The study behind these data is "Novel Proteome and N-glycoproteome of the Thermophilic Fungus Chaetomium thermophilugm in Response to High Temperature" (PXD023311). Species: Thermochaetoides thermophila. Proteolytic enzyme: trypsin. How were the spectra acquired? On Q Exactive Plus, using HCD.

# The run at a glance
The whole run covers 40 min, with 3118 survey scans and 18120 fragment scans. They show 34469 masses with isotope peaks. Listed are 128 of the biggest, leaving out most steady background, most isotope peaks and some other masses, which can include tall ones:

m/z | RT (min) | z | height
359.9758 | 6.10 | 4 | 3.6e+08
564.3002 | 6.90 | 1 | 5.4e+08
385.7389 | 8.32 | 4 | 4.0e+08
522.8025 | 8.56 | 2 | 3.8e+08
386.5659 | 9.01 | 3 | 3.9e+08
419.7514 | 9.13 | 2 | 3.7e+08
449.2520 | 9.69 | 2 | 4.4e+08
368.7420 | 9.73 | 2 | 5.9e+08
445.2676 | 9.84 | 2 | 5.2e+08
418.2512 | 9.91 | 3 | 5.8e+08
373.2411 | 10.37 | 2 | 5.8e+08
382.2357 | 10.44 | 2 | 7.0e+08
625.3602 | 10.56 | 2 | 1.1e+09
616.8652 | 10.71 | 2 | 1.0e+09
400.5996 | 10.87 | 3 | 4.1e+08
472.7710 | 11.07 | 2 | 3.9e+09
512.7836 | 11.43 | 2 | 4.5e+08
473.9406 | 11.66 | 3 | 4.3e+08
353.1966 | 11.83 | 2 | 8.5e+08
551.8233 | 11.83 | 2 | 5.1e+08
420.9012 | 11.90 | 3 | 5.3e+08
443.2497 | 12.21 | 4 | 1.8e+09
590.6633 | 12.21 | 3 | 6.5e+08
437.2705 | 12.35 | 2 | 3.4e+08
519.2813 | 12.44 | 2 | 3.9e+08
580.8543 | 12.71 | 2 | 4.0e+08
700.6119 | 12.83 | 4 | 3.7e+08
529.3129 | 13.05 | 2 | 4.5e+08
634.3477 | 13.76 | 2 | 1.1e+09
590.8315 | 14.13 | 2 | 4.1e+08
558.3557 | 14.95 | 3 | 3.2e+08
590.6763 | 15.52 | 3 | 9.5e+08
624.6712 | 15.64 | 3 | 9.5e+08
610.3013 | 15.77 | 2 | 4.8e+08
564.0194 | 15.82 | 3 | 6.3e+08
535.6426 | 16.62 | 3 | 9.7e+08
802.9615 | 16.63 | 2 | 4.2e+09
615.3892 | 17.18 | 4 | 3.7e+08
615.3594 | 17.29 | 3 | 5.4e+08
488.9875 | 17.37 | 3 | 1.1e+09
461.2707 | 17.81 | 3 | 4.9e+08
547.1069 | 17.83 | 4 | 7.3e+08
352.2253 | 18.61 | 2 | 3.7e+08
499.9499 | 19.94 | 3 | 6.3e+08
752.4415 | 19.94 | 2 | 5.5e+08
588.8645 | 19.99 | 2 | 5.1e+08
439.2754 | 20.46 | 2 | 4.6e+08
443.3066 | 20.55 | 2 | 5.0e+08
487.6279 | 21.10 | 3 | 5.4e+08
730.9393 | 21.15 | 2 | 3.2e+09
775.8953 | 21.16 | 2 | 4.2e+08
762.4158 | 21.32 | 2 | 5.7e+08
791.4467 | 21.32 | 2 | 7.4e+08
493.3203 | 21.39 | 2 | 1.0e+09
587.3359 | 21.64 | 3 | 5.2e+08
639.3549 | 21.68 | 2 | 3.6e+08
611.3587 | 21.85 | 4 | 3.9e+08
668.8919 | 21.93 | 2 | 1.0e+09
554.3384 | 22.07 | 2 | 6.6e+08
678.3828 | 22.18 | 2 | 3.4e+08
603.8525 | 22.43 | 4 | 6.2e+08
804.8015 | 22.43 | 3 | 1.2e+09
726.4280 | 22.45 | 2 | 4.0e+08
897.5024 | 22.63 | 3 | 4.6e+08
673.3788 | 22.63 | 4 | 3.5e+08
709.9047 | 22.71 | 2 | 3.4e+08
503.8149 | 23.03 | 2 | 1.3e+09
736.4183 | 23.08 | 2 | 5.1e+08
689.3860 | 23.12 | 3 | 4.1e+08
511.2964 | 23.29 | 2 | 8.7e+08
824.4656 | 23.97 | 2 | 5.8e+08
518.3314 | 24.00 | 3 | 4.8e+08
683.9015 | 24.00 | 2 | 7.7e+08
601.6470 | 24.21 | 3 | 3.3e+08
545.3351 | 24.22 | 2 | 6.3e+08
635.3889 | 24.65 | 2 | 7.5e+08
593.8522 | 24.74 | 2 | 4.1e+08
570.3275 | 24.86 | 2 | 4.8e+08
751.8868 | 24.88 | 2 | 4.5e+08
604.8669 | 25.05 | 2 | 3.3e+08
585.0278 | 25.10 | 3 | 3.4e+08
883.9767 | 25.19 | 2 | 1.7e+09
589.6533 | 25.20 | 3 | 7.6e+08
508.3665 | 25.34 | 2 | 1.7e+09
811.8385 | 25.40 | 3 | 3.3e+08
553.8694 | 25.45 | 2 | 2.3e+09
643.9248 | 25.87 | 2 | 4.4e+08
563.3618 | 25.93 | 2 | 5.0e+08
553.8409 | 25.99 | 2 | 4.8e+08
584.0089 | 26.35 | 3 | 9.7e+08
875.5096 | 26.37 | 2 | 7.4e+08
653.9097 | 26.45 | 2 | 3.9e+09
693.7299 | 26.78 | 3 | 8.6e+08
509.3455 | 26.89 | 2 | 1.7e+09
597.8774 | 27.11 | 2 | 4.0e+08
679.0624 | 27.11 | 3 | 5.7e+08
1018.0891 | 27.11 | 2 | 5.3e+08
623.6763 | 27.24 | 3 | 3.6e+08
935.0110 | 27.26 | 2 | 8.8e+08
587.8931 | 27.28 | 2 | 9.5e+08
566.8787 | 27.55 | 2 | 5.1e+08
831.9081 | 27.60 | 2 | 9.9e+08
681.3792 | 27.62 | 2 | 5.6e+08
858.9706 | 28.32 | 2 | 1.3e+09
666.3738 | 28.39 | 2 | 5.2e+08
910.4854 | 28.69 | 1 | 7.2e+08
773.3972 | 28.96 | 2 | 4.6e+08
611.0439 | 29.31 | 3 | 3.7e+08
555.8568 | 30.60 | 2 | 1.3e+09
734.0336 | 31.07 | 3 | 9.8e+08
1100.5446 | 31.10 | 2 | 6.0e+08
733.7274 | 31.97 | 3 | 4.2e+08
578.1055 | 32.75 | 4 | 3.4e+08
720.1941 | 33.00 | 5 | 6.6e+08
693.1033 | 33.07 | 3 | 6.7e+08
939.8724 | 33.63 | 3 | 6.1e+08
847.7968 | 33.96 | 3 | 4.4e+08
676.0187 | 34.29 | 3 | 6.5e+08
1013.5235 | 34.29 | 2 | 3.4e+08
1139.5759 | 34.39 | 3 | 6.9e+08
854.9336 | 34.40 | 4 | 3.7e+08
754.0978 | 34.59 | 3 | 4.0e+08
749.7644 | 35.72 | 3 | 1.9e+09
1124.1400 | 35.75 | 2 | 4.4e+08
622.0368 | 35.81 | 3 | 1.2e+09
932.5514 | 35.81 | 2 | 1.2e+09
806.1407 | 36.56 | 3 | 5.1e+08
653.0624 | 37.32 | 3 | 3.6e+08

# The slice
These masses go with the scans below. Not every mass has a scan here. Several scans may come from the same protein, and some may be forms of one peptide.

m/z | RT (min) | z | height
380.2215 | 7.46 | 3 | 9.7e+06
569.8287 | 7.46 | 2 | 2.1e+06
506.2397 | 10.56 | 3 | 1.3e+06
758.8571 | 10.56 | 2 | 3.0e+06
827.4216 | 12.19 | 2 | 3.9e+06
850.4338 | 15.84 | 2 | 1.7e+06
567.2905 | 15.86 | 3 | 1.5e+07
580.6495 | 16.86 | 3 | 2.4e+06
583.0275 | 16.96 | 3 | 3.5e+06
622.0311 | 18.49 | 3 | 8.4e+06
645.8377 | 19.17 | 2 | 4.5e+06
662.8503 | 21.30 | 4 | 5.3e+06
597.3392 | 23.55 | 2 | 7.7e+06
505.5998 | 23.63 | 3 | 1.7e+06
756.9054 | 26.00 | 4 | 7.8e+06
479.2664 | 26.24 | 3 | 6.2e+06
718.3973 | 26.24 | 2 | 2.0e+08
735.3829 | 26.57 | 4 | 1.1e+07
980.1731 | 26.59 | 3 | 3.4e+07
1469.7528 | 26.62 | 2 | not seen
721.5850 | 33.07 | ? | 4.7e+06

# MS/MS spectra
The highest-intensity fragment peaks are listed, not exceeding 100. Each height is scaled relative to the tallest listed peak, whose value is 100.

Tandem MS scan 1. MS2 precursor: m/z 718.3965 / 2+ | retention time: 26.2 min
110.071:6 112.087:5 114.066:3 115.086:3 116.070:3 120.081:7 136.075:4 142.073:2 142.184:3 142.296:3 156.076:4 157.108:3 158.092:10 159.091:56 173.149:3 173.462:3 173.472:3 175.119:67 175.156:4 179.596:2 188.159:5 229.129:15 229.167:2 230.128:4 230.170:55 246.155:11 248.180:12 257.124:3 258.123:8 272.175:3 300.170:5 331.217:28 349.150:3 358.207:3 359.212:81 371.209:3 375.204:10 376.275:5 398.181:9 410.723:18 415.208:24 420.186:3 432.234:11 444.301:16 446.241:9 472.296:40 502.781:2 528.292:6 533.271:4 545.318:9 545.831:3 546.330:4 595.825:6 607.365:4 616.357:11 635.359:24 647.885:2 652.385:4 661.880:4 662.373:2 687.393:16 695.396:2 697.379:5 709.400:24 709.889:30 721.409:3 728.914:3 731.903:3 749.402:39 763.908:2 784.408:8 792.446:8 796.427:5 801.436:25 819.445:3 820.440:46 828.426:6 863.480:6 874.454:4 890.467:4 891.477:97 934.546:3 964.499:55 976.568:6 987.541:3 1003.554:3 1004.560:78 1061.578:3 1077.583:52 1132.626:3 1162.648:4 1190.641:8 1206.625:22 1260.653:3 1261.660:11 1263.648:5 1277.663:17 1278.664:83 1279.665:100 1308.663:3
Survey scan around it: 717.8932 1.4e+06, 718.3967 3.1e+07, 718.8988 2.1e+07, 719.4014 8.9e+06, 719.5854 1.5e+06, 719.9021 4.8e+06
Likeliest peptide: (+229.16)-EIYNAALWAR - near certain, 99%
From: Hydrolase-like protein (CTHT_0049390, G0SB94, Chaetomium thermophilum)
Ions assigned: 112.09: imm(R-NH3), 136.08: imm(Y), 157.11: y1-H2O, 158.09: y1-NH3, 159.09: imm(W), 175.12: y1, 229.13: y2-NH3, 230.13: internal WA-CO, 230.17: tag ion, 246.16: y2, 257.12: internal NAA, 258.12: internal WA, 300.17: y5-NH3++, 331.22: a1, 349.15: internal YNA, 359.21: b1, 371.21: internal ALW, 415.21: y3-NH3, 420.19: internal YNAA, 432.23: y3, 444.30: a2, 472.30: b2, 528.29: y4-NH3, 545.32: y4, 607.37: a3, 616.36: y5, 635.36: b3, 687.39: y6, 709.89: p-NH3++, 721.41: a4, 749.40: b4, 784.41: y7-NH3, 792.45: a5, 801.44: y7, 820.44: b5, 863.48: a6, 874.45: b6-NH3, 891.48: b6, 964.50: y8, 976.57: a7, 987.54: b7-NH3, 1004.56: b7, 1077.58: y9, 1162.65: a8, 1190.64: b8

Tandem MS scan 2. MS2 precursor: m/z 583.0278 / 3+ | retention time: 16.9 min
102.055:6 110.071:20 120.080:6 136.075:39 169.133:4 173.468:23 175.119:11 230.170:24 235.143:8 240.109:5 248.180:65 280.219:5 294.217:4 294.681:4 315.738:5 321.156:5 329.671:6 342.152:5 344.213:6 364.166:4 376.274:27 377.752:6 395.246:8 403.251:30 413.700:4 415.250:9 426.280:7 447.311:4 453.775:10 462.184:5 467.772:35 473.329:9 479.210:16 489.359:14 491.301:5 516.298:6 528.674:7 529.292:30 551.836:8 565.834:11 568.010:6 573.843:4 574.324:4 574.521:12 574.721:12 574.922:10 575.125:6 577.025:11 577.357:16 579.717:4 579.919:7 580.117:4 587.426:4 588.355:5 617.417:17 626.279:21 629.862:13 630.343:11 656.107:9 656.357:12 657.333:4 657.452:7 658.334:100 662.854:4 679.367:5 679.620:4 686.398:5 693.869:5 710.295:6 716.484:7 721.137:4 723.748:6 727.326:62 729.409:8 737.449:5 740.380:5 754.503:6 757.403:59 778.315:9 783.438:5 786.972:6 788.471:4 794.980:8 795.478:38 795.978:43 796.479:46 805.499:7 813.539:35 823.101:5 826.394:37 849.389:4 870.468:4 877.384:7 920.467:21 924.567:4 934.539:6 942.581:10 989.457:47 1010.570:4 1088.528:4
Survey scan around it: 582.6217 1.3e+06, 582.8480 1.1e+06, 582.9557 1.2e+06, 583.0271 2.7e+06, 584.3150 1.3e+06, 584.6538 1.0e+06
Likeliest peptide: (+229.16)-K(+229.16)W(+31.99)EPVQLK(+229.16) - very likely, 90%
From: Hydrolase-like protein (CTHT_0049390, G0SB94, Chaetomium thermophilum)
Ions assigned: 102.06: imm(E), 230.17: tag ion, 294.22: b1++, 376.27: y1, 403.25: b2++, 467.77: b3++, 489.36: y2, 516.30: b4++, 565.83: b5++, 577.03: p-H2O+++, 577.36: p-NH3+++, 587.43: b1, 617.42: y3, 629.86: b6++, 686.40: b7++, 716.48: y4, 788.47: b2-NH3, 805.50: b2, 813.54: y5, 924.57: y6-H2O, 934.54: b3, 942.58: y6

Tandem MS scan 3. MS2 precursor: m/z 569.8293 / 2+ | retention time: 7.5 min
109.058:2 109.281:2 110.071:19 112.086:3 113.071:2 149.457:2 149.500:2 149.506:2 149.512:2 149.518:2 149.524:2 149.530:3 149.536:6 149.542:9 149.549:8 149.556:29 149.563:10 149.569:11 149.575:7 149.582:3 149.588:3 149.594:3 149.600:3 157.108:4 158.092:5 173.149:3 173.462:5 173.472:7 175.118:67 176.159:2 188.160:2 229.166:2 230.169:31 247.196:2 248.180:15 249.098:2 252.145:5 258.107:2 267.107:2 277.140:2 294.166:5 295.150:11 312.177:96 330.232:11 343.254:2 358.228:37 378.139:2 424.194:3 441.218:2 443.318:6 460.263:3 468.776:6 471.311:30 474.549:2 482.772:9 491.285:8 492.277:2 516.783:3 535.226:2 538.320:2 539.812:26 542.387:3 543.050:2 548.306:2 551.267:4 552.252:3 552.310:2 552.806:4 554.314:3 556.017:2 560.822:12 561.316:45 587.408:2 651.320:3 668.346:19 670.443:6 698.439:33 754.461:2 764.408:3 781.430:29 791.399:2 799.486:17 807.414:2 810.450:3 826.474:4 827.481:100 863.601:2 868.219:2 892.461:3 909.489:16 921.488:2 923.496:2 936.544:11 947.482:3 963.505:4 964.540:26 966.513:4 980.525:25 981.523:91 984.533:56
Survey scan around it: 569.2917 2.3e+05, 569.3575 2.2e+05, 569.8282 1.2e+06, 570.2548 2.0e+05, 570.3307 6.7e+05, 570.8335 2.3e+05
Likeliest peptide: (+229.16)-QIVQEHR - very likely, 90%
From: BHLH domain-containing protein (CTHT_0040640, G0SA14, Chaetomium thermophilum)
Ions assigned: 110.07: imm(H), 112.09: imm(R-NH3), 157.11: y1-H2O, 158.09: y1-NH3, 175.12: y1, 230.17: tag ion, 249.10: internal EH-H2O, 258.11: internal QE, 267.11: internal EH, 294.17: y2-H2O, 295.15: y2-NH3, 312.18: y2, 330.23: a1, 358.23: b1, 424.19: y3-NH3, 441.22: y3, 443.32: a2, 471.31: b2, 482.77: b6++, 542.39: a3, 551.27: y4-H2O, 552.25: y4-NH3, 560.82: p-H2O++, 561.32: p-NH3++, 651.32: y5-NH3, 668.35: y5, 670.44: a4, 698.44: b4, 764.41: y6-NH3, 781.43: y6, 799.49: a5, 810.45: b5-NH3, 827.48: b5, 936.54: a6, 964.54: b6

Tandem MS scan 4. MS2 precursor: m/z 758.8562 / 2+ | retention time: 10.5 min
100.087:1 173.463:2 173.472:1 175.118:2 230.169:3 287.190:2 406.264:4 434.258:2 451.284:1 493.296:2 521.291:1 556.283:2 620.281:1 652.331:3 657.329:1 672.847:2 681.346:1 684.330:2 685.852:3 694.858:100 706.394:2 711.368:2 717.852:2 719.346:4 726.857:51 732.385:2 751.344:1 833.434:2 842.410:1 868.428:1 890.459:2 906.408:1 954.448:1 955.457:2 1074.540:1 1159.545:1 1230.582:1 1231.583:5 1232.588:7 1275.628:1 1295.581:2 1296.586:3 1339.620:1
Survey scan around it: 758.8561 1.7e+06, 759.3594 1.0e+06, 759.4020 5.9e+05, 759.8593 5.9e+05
Likeliest peptide: (+229.16)-GFSM(+15.99)QTGPSGM(+15.99)R - very likely, 90%
From: Hydrolase-like protein (CTHT_0049390, G0SB94, Chaetomium thermophilum)
Ions assigned: 175.12: y1, 230.17: tag ion, 287.19: b1, 406.26: a2, 434.26: b2, 493.30: a3, 521.29: b3, 556.28: y6-CH4SO, 620.28: y6, 657.33: y7-CH4SO, 726.86: p-CH4SO++, 732.39: b5-CH4SO, 833.43: b6-CH4SO, 890.46: b7-CH4SO, 954.45: b7, 1074.54: b9-CH4SO

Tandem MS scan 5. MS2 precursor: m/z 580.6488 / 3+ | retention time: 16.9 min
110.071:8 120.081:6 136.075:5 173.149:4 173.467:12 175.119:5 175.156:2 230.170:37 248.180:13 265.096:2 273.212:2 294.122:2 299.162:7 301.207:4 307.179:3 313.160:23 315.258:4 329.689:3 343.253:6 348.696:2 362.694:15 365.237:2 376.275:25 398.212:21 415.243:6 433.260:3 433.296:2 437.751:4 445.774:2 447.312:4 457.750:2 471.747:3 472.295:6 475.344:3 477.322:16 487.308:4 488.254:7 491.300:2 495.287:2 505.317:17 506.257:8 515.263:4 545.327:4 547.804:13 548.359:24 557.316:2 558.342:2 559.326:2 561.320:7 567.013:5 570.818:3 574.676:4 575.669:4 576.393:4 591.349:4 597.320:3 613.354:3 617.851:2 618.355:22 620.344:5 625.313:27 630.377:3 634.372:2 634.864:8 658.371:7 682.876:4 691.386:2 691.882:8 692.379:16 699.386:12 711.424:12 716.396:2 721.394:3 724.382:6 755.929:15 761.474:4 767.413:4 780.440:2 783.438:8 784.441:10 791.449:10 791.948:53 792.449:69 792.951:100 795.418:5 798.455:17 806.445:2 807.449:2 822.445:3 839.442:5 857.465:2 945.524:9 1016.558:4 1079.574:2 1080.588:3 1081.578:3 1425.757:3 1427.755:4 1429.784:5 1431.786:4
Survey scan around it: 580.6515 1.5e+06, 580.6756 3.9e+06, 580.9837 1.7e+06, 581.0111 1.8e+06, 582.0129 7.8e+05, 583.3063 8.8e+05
Likeliest peptide: (+229.16)-EEHVAFSYATK(+229.16) - near certain, 99%
From: Hydrolase-like protein (CTHT_0049390, G0SB94, Chaetomium thermophilum)
Ions assigned: 110.07: imm(H), 120.08: imm(F), 136.08: imm(Y), 230.17: tag ion, 313.16: b3++, 362.69: b4++, 376.28: y1, 398.21: b5++, 471.75: b6++, 477.32: y2, 488.25: b2, 506.26: b7-H2O++, 515.26: b7++, 548.36: y3, 597.32: a3, 625.31: b3, 711.42: y4, 724.38: b4, 780.44: y5-H2O, 795.42: b5, 798.46: y5, 945.52: y6, 1016.56: y7

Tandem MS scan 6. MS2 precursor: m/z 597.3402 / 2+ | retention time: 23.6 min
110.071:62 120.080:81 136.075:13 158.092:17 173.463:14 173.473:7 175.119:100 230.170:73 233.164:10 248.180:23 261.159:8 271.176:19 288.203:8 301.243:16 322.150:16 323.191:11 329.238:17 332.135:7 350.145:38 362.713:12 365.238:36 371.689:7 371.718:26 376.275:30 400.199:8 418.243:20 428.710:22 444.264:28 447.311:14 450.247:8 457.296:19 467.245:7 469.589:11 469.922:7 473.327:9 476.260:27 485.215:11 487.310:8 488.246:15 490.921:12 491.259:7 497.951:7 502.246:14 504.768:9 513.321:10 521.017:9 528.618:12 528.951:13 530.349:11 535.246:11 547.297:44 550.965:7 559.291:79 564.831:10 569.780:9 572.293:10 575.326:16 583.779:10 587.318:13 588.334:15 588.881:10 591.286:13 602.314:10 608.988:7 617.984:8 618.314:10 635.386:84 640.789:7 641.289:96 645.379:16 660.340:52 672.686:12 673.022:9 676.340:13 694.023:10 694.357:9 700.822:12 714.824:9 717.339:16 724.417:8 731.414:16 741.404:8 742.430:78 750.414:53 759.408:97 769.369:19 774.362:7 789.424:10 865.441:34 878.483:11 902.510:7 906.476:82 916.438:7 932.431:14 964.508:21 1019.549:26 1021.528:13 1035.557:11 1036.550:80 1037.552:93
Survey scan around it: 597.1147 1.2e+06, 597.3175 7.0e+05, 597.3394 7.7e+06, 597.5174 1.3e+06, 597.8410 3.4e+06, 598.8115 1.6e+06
Likeliest peptide: (+229.16)-VN(+0.98)DTVFLR - near certain, 99%
From: Hydrolase-like protein (CTHT_0049390, G0SB94, Chaetomium thermophilum)
Ions assigned: 120.08: imm(F), 158.09: y1-NH3, 175.12: y1, 230.17: tag ion, 271.18: y2-NH3, 288.20: y2, 301.24: a1, 329.24: b1, 418.24: y3-NH3, 444.26: b2, 559.29: b3, 588.33: p-H2O++, 635.39: y5, 660.34: b4, 731.41: a5, 741.40: b5-H2O, 750.41: y6, 759.41: b5, 865.44: y7, 878.48: a6, 906.48: b6

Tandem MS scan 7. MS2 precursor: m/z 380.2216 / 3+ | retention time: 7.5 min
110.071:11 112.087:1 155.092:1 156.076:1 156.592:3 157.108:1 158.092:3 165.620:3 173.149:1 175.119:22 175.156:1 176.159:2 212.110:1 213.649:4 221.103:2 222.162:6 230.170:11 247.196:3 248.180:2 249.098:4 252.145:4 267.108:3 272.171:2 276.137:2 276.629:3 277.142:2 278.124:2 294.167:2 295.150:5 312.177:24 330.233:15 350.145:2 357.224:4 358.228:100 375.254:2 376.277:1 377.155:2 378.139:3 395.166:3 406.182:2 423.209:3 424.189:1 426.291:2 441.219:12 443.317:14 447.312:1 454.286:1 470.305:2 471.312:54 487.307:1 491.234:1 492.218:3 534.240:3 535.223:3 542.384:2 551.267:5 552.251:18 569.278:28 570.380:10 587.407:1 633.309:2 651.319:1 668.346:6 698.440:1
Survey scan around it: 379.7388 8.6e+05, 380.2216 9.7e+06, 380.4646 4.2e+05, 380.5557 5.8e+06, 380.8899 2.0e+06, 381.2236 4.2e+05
The same neutral mass as scan 3, at another charge and at about the same time. Shared peaks include scan 3's b1, b2, b4, y1, y2, y3 and y5.
Likeliest peptide: (+229.16)-QIVQEHR - near certain, 99%
From: BHLH domain-containing protein (CTHT_0040640, G0SA14, Chaetomium thermophilum)
Ions assigned: 110.07: imm(H), 112.09: imm(R-NH3), 156.59: y2++, 157.11: y1-H2O, 158.09: y1-NH3, 175.12: y1, 212.11: y3-H2O++, 230.17: tag ion, 249.10: internal EH-H2O, 267.11: internal EH, 276.14: y4-H2O++, 276.63: y4-NH3++, 294.17: y2-H2O, 295.15: y2-NH3, 312.18: y2, 330.23: a1, 358.23: b1, 377.16: internal QEH-H2O, 395.17: internal QEH, 423.21: y3-H2O, 424.19: y3-NH3, 441.22: y3, 443.32: a2, 454.29: b2-NH3, 471.31: b2, 542.38: a3, 551.27: y4-H2O, 552.25: y4-NH3, 569.28: y4, 570.38: b3, 651.32: y5-NH3, 668.35: y5, 698.44: b4

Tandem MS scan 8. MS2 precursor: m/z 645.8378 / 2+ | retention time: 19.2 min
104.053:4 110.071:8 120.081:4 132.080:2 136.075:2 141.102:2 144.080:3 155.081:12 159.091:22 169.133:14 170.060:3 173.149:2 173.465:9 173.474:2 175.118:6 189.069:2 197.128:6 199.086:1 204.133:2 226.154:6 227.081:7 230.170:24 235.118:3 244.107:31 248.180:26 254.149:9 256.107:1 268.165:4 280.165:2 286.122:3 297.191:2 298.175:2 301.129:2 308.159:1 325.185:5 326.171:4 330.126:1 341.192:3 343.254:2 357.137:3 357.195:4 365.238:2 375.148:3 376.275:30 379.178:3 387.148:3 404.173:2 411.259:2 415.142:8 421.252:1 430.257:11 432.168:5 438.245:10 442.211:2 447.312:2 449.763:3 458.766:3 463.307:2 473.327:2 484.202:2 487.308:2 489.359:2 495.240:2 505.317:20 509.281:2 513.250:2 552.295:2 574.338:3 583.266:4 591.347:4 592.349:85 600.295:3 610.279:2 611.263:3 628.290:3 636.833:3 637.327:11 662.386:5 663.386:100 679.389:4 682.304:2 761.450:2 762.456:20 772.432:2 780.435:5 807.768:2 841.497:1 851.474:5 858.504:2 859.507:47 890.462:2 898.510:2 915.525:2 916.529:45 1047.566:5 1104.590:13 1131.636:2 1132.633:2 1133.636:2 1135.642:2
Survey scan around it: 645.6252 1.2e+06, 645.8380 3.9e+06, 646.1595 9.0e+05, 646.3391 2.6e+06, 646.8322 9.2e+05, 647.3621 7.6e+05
Likeliest peptide: WGMGPVASEK(+229.16) - near certain, 99%
From: H/ACA ribonucleoprotein complex subunit CBF5 (CBF5, G0SGK0, Chaetomium thermophilum)
Ions assigned: 104.05: imm(M), 155.08: internal GP, 159.09: imm(W), 169.13: internal PV-CO, 189.07: internal GM, 197.13: internal PV, 230.17: tag ion, 244.11: b2, 254.15: internal GPV, 268.17: internal PVA, 286.12: internal MGP, 325.19: internal GPVA, 357.14: b3-H2O, 375.15: b3, 376.28: y1, 404.17: a4, 421.25: y6-H2O++, 430.26: y6++, 432.17: b4, 449.76: y7-H2O++, 458.77: y7++, 487.31: y2-H2O, 505.32: y2, 574.34: y3-H2O, 592.35: y3, 600.30: a6, 610.28: b6-H2O, 628.29: b6, 636.83: p-H2O++, 637.33: p-NH3++, 663.39: y4, 762.46: y5, 841.50: y6-H2O, 859.51: y6, 898.51: y7-H2O, 916.53: y7, 1047.57: y8, 1104.59: y9

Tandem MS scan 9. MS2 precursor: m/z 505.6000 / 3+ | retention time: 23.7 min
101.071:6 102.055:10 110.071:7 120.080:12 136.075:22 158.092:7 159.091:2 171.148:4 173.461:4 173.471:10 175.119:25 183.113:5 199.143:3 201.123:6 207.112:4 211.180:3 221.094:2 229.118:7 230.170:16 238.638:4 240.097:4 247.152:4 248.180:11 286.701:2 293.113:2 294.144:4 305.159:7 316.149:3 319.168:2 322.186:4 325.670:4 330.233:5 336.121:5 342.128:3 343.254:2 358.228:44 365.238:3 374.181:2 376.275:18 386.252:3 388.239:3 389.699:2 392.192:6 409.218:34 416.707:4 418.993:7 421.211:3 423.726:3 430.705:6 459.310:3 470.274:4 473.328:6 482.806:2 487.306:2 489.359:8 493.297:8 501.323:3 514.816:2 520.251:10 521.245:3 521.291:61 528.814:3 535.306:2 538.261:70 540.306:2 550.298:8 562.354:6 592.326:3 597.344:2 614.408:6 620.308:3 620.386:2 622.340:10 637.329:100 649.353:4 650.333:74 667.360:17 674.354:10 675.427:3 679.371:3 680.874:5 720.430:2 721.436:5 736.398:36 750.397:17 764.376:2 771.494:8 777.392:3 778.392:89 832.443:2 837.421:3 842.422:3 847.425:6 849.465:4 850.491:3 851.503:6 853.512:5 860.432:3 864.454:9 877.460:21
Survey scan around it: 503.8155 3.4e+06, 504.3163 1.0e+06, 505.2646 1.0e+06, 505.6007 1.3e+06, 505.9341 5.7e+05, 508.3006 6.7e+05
Likeliest peptide: unidentified

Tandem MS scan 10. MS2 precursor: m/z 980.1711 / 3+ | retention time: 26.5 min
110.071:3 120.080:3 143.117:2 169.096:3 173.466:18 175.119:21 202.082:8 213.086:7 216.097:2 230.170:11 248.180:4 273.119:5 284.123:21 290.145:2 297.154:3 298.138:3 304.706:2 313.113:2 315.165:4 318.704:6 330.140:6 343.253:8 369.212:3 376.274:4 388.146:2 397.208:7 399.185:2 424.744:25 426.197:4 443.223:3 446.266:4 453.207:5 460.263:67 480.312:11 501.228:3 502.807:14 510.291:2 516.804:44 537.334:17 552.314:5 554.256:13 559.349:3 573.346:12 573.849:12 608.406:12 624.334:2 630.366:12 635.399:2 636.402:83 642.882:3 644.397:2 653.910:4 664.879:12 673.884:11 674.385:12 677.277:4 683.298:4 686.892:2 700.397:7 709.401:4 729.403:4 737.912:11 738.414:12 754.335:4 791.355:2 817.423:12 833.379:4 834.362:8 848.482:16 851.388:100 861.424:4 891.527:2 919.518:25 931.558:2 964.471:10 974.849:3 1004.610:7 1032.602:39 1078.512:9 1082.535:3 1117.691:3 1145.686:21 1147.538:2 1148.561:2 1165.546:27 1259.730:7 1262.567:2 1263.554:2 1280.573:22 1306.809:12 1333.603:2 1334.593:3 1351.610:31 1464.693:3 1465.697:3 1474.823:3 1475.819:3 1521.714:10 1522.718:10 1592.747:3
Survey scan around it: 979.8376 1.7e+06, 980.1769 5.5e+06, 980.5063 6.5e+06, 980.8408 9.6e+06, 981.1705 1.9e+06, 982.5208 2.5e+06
Likeliest peptide: (+229.16)-IHGVPDALINSAGIADSNIPAETYDR - near certain, 99%
From: Uncharacterized protein (CTHT_0044120, G0S908, Chaetomium thermophilum)
Ions assigned: 110.07: imm(H), 169.10: internal PA, 175.12: y1, 202.08: internal NS, 213.09: internal PD, 216.10: internal SAG, 230.17: tag ion, 273.12: y2-NH3, 284.12: internal PDA, 290.15: y2, 297.15: internal INS-H2O, 298.14: internal PAE, 315.17: internal INS, 318.70: b4++, 330.14: internal NSAG, 343.25: b1, 388.15: internal ADSN, 397.21: internal PDAL, 399.19: internal PAET, 424.74: b6++, 426.20: y7++, 453.21: y3, 460.26: b7++, 480.31: b2, 510.29: internal PDALI, 516.80: b8++, 537.33: b3, 554.26: y4, 573.35: b9++, 573.85: b9++ 13C, 608.41: a4, 624.33: internal PDALIN, 630.37: b10++, 636.40: b4, 664.88: b11-H2O++, 673.88: b11++, 674.39: b11++ 13C, 677.28: internal PAETYD, 683.30: y5, 700.40: b12-H2O++, 709.40: b12++, 729.40: b13-NH3++, 737.91: b13++, 738.41: b13++ 13C, 754.34: y6, 833.38: y7-H2O, 834.36: y7-NH3, 848.48: b6, 851.39: y7, 891.53: a7, 919.52: b7, 964.47: y8, 1004.61: a8, 1032.60: b8, 1078.51: y9, 1117.69: a9, 1145.69: b9, 1147.54: y10-H2O, 1165.55: y10, 1259.73: b10, 1262.57: y11-H2O, 1263.55: y11-NH3, 1280.57: y11, 1333.60: y12-H2O, 1334.59: y12-NH3, 1351.61: y12, 1464.69: y13, 1465.70: y13 13C, 1474.82: b13, 1475.82: b13 13C, 1521.71: y14, 1522.72: y14 13C, 1592.75: y15

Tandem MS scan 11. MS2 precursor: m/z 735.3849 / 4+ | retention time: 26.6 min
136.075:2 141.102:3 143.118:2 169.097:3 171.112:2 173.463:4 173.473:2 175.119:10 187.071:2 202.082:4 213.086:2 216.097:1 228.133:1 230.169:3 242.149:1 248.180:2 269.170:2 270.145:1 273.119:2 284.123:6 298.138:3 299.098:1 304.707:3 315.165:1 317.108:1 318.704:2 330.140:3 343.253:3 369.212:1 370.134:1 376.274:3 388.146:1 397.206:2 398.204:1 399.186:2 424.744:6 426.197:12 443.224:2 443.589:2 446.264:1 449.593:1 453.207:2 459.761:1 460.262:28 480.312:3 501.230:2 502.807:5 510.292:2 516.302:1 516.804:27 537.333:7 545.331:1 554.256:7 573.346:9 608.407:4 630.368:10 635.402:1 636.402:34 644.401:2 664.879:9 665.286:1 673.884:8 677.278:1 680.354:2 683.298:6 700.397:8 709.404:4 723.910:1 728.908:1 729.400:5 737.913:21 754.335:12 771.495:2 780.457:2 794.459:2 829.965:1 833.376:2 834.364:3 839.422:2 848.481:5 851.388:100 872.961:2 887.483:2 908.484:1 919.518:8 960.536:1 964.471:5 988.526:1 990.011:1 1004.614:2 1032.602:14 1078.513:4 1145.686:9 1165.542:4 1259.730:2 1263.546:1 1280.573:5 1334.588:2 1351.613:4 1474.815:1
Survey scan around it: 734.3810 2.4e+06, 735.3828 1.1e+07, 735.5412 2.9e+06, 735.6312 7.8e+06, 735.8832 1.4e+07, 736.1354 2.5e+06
The same neutral mass as scan 10, in a different charge state and at about the same time. Shared peaks include scan 10's y6, y7, y7++, y8, y9, y10, y11 and y12.
Likeliest peptide: (+229.16)-IHGVPDALINSAGIADSNIPAETYDR - near certain, 99%
From: Uncharacterized protein (CTHT_0044120, G0S908, Chaetomium thermophilum)
Ions assigned: 136.08: imm(Y), 141.10: internal PA-CO, 143.12: internal GI-CO, 169.10: internal PA, 171.11: internal GI, 175.12: y1, 187.07: internal DA, 202.08: internal NS, 213.09: internal PD, 216.10: internal SAG, 228.13: internal IN, 230.17: tag ion, 242.15: internal AGI, 269.17: b3++, 273.12: y2-NH3, 284.12: internal PDA, 298.14: internal PAE, 299.10: internal DSN-H2O, 315.17: internal INS, 317.11: internal DSN, 318.70: b4++, 330.14: internal NSAG, 343.25: b1, 388.15: internal ADSN, 397.21: internal PDAL, 399.19: internal PAET, 424.74: b6++, 426.20: y7++, 453.21: y3, 460.26: b7++, 480.31: b2, 510.29: internal PDALI, 516.80: b8++, 537.33: b3, 554.26: y4, 573.35: b9++, 608.41: a4, 630.37: b10++, 636.40: b4, 664.88: b11-H2O++, 665.29: y5-H2O, 673.88: b11++, 677.28: internal PAETYD, 683.30: y5, 700.40: b12-H2O++, 709.40: b12++, 728.91: b13-H2O++, 729.40: b13-NH3++, 737.91: b13++, 754.34: y6, 794.46: b14++, 829.97: b15++, 833.38: y7-H2O, 834.36: y7-NH3, 848.48: b6, 851.39: y7, 887.48: b16++, 919.52: b7, 964.47: y8, 1032.60: b8, 1078.51: y9, 1145.69: b9, 1165.54: y10, 1259.73: b10, 1263.55: y11-NH3, 1280.57: y11, 1334.59: y12-NH3, 1351.61: y12, 1474.82: b13

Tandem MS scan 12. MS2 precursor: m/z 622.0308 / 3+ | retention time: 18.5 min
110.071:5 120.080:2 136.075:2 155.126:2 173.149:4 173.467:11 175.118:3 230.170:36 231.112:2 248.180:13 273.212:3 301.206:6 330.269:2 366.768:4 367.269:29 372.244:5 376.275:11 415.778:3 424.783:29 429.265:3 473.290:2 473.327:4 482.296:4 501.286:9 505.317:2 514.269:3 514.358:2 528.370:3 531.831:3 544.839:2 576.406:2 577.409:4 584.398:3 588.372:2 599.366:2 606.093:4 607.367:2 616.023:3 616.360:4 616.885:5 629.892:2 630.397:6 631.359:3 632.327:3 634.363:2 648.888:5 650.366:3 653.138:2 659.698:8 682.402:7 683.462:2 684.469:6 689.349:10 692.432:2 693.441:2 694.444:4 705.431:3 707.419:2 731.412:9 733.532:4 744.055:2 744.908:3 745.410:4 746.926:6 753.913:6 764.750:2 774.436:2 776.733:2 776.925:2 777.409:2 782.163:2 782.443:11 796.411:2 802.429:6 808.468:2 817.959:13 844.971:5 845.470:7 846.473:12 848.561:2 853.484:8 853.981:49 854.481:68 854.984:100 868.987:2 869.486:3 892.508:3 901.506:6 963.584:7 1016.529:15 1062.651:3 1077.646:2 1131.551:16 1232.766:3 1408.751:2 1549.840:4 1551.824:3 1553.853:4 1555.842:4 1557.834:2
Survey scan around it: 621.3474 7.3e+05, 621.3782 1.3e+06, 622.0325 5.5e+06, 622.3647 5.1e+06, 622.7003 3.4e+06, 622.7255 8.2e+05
Likeliest peptide: (+229.16)-AAEMGLVDDK(+229.16)K(+229.16) - near certain, 99%
From: Small ribosomal subunit protein uS5m (CTHT_0005690, G0RY75, Chaetomium thermophilum)
Ions assigned: 230.17: tag ion, 273.21: a1, 301.21: b1, 367.27: y2++, 372.24: b2, 376.28: y1, 415.78: y3-H2O++, 424.78: y3++, 473.29: a3, 482.30: y4++, 501.29: b3, 531.83: y5++, 588.37: y6++, 616.02: p-H2O+++, 616.36: p-NH3+++, 616.89: y7++, 632.33: b4, 682.40: y8++, 689.35: b5, 733.53: y2, 744.91: b10++, 745.41: b10++ 13C, 746.93: y9++, 774.44: a6, 782.44: y10++, 802.43: b6, 848.56: y3, 901.51: b7, 963.58: y4, 1016.53: b8, 1062.65: y5, 1131.55: b9, 1232.77: y7

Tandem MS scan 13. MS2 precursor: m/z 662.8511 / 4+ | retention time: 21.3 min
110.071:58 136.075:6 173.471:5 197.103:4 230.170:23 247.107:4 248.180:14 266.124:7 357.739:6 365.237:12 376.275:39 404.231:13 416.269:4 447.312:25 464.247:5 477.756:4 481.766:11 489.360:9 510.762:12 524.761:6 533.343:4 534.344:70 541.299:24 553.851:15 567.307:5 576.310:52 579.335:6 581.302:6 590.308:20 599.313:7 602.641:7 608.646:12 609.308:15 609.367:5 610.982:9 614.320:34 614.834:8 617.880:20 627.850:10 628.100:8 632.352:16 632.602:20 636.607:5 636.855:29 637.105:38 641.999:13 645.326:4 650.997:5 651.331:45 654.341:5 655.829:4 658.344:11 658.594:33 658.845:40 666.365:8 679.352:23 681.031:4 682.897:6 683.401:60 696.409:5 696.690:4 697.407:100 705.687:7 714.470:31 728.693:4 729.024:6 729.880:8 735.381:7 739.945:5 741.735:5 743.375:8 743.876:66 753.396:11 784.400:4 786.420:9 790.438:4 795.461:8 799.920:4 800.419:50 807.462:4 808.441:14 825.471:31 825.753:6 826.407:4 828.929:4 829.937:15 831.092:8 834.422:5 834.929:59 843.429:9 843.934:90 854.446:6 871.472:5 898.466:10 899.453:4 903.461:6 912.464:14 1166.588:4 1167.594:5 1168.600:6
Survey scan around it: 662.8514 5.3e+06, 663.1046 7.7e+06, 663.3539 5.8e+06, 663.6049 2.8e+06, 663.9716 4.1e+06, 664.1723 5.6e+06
Likeliest peptide: (+229.16)-YTDK(+229.16)DFEELSHQYSAK(+229.16) - near certain, 99%
From: Small ribosomal subunit protein uS5m (CTHT_0005690, G0RY75, Chaetomium thermophilum)
Ions assigned: 110.07: imm(H), 136.08: imm(Y), 230.17: tag ion, 266.12: internal HQ, 365.24: a1, 376.28: y1, 404.23: y5-H2O++, 447.31: y2, 481.77: y6++, 534.34: y3, 541.30: b5++, 608.65: b11+++, 609.31: b3, 614.83: b6++, 651.33: b12+++, 658.34: p-H2O++++, 658.59: p-NH3++++, 658.85: p-NH3++++ 13C, 679.35: b7++, 697.41: y4, 705.69: b13+++, 743.88: b8++, 784.40: y11++, 800.42: b9++, 807.46: y5-H2O, 808.44: y5-NH3, 825.47: y5, 834.93: b10-H2O++, 843.93: b10++, 903.46: b11-H2O++, 912.46: b11++

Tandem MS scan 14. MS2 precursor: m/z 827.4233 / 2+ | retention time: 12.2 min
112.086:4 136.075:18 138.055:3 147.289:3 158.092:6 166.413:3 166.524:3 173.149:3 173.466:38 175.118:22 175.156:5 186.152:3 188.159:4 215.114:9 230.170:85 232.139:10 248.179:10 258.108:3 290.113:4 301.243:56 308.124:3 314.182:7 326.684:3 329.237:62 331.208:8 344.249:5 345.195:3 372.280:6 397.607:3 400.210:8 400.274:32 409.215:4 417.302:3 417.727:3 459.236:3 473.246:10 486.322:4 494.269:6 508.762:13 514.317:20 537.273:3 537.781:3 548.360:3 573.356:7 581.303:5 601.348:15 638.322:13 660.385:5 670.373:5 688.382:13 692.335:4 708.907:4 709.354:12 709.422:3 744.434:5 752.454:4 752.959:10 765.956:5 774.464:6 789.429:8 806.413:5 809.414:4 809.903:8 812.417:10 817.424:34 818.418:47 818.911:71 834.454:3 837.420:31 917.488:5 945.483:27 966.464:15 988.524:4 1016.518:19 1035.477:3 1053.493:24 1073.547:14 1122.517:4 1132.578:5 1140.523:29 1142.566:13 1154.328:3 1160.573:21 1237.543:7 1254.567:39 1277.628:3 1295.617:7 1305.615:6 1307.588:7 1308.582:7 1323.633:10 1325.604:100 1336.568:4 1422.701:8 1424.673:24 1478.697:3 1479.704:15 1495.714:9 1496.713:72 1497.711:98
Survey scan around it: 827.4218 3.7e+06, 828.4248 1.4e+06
Likeliest peptide: (+229.16)-VANSSEQAGSYVGR - near certain, 99%
From: Hydrolase-like protein (CTHT_0049390, G0SB94, Chaetomium thermophilum)
Ions assigned: 112.09: imm(R-NH3), 136.08: imm(Y), 158.09: y1-NH3, 175.12: y1, 215.11: y2-NH3, 230.17: tag ion, 232.14: y2, 258.11: internal EQ, 290.11: internal GSY-H2O, 301.24: a1, 308.12: internal GSY, 314.18: y3-NH3, 329.24: b1, 331.21: y3, 372.28: a2, 400.27: b2, 486.32: a3, 494.27: y4, 514.32: b3, 573.36: a4, 581.30: y5, 601.35: b4, 638.32: y6, 660.39: a5, 670.37: b5-H2O, 688.38: b5, 692.34: y7-NH3, 709.35: y7, 789.43: a6, 817.42: b6, 818.42: p-H2O++, 818.91: p-NH3++, 837.42: y8, 917.49: a7, 945.48: b7, 966.46: y9, 988.52: a8, 1016.52: b8, 1035.48: y10-H2O, 1053.49: y10, 1073.55: b9, 1122.52: y11-H2O, 1132.58: a10, 1140.52: y11, 1142.57: b10-H2O, 1160.57: b10, 1237.54: y12-NH3, 1254.57: y12, 1305.62: b11-H2O, 1307.59: y13-H2O, 1308.58: y13-NH3, 1323.63: b11, 1325.60: y13, 1422.70: b12

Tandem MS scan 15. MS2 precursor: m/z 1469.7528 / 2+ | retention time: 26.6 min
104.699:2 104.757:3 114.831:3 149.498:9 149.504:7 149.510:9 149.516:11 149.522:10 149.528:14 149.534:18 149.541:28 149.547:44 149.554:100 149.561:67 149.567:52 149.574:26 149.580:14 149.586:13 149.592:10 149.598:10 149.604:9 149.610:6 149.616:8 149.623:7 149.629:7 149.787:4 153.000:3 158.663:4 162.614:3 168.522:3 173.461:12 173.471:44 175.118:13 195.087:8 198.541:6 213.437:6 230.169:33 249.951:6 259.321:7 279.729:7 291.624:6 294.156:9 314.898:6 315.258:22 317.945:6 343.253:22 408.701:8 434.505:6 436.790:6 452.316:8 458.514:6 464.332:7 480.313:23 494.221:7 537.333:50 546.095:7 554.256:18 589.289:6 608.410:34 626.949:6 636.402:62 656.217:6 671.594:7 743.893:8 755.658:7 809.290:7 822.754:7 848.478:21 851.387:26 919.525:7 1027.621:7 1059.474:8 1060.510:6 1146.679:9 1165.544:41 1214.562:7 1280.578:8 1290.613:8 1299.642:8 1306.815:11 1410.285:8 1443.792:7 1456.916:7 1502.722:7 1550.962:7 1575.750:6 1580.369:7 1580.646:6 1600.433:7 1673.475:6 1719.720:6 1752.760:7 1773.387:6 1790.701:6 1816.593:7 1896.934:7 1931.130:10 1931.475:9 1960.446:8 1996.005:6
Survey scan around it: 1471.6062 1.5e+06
Same neutral mass as scan 10, in a different charge state and at about the same time. Shared peaks include that scan's b4, b6, b7, y1, y4, y7, y10 and y11.
Likeliest peptide: (+229.16)-IHGVPDALINSAGIADSNIPAETYDR - very likely, 90%
From: Uncharacterized protein (CTHT_0044120, G0S908, Chaetomium thermophilum)
Ions assigned: 175.12: y1, 230.17: tag ion, 294.16: internal HGV, 315.26: a1, 343.25: b1, 452.32: a2, 480.31: b2, 537.33: b3, 554.26: y4, 608.41: a4, 636.40: b4, 848.48: b6, 851.39: y7, 919.53: b7, 1060.51: y9-H2O, 1165.54: y10, 1280.58: y11

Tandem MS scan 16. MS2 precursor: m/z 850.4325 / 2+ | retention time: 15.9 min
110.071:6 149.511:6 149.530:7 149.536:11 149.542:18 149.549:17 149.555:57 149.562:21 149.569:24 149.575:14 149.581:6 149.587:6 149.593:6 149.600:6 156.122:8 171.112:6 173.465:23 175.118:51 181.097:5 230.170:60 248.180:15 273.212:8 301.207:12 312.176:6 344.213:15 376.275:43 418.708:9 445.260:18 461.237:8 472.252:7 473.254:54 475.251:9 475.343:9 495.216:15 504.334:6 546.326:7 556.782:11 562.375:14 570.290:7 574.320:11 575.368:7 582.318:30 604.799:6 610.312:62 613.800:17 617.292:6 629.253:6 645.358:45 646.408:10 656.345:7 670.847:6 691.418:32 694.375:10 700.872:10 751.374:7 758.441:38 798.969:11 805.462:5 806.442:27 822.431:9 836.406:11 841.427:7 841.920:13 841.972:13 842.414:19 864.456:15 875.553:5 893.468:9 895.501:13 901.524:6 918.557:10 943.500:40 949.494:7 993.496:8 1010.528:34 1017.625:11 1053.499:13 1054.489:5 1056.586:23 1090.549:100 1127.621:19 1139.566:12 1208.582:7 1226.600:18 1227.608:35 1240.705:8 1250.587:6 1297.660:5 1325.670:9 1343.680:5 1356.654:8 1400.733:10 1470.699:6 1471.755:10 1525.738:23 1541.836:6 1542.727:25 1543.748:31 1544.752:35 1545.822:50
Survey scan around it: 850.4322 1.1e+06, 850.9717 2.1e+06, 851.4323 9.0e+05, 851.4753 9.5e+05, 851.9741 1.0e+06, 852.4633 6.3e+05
Likeliest peptide: (+229.16)-NEHPELYNIADR - near certain, 99%
From: Hydrolase-like protein (CTHT_0049390, G0SB94, Chaetomium thermophilum)
Ions assigned: 110.07: imm(H), 175.12: y1, 230.17: tag ion, 344.21: b1, 445.26: a2, 473.25: b2, 475.25: b6++, 556.78: b7++, 582.32: a3, 604.80: b8-H2O++, 610.31: b3, 613.80: b8++, 617.29: internal PELYN, 751.37: y6, 836.41: b5, 841.43: p-H2O++, 841.92: p-NH3++, 842.41: p-NH3++ 13C, 864.46: y7, 949.49: b6, 993.50: y8, 1090.55: y9, 1208.58: b8-H2O, 1226.60: b8, 1227.61: y10, 1356.65: y11, 1525.74: b11

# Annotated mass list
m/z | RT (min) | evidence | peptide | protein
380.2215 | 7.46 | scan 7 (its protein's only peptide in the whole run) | (+229.16)-QIVQEHR | BHLH domain-containing protein (G0SA14) (rests on one peptide)
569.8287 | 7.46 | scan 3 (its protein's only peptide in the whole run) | (+229.16)-QIVQEHR | BHLH domain-containing protein (G0SA14) (rests on one peptide)
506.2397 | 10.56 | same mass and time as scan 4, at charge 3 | (+229.16)-GFSM(+15.99)QTGPSGM(+15.99)R | Hydrolase-like protein (G0SB94)
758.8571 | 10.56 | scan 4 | (+229.16)-GFSM(+15.99)QTGPSGM(+15.99)R | Hydrolase-like protein (G0SB94)
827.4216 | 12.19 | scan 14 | (+229.16)-VANSSEQAGSYVGR | Hydrolase-like protein (G0SB94)
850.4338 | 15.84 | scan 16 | (+229.16)-NEHPELYNIADR | Hydrolase-like protein (G0SB94)
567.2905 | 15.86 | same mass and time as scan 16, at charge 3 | (+229.16)-NEHPELYNIADR | Hydrolase-like protein (G0SB94)
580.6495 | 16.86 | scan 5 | (+229.16)-EEHVAFSYATK(+229.16) | Hydrolase-like protein (G0SB94)
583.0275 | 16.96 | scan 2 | (+229.16)-K(+229.16)W(+31.99)EPVQLK(+229.16) | Hydrolase-like protein (G0SB94)
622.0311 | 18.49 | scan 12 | (+229.16)-AAEMGLVDDK(+229.16)K(+229.16) | Small ribosomal subunit protein uS5m (G0RY75)
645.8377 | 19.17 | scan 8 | WGMGPVASEK(+229.16) | CBF5
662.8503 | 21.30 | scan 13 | (+229.16)-YTDK(+229.16)DFEELSHQYSAK(+229.16) | Small ribosomal subunit protein uS5m (G0RY75)
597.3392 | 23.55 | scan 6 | (+229.16)-VN(+0.98)DTVFLR | Hydrolase-like protein (G0SB94)
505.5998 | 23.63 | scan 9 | unlabelled | -
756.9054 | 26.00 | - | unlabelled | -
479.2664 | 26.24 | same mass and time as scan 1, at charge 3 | (+229.16)-EIYNAALWAR | Hydrolase-like protein (G0SB94)
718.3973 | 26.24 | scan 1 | (+229.16)-EIYNAALWAR | Hydrolase-like protein (G0SB94)
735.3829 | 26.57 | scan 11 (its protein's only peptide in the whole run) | (+229.16)-IHGVPDALINSAGIADSNIPAETYDR | Uncharacterized protein (G0S908) (rests on one peptide)
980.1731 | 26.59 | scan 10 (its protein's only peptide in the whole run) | (+229.16)-IHGVPDALINSAGIADSNIPAETYDR | Uncharacterized protein (G0S908) (rests on one peptide)
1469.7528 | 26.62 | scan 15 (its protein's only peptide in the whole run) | (+229.16)-IHGVPDALINSAGIADSNIPAETYDR | Uncharacterized protein (G0S908) (rests on one peptide)
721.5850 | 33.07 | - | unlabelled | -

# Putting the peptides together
- Scans 1, 2, 4, 5, 6, 14 and 16: 7 peptides of Hydrolase-like protein (CTHT_0049390, G0SB94, Chaetomium thermophilum). These scans cover residues 141-154, 388-399, 496-507, 583-592, 678-688, 747-754 and 875-882 of its 897 residues.
- Scans 12 and 13: 2 peptides of Small ribosomal subunit protein uS5m (CTHT_0005690, G0RY75, Chaetomium thermophilum). These scans cover residues 77-87 and 99-114 of its 490 residues.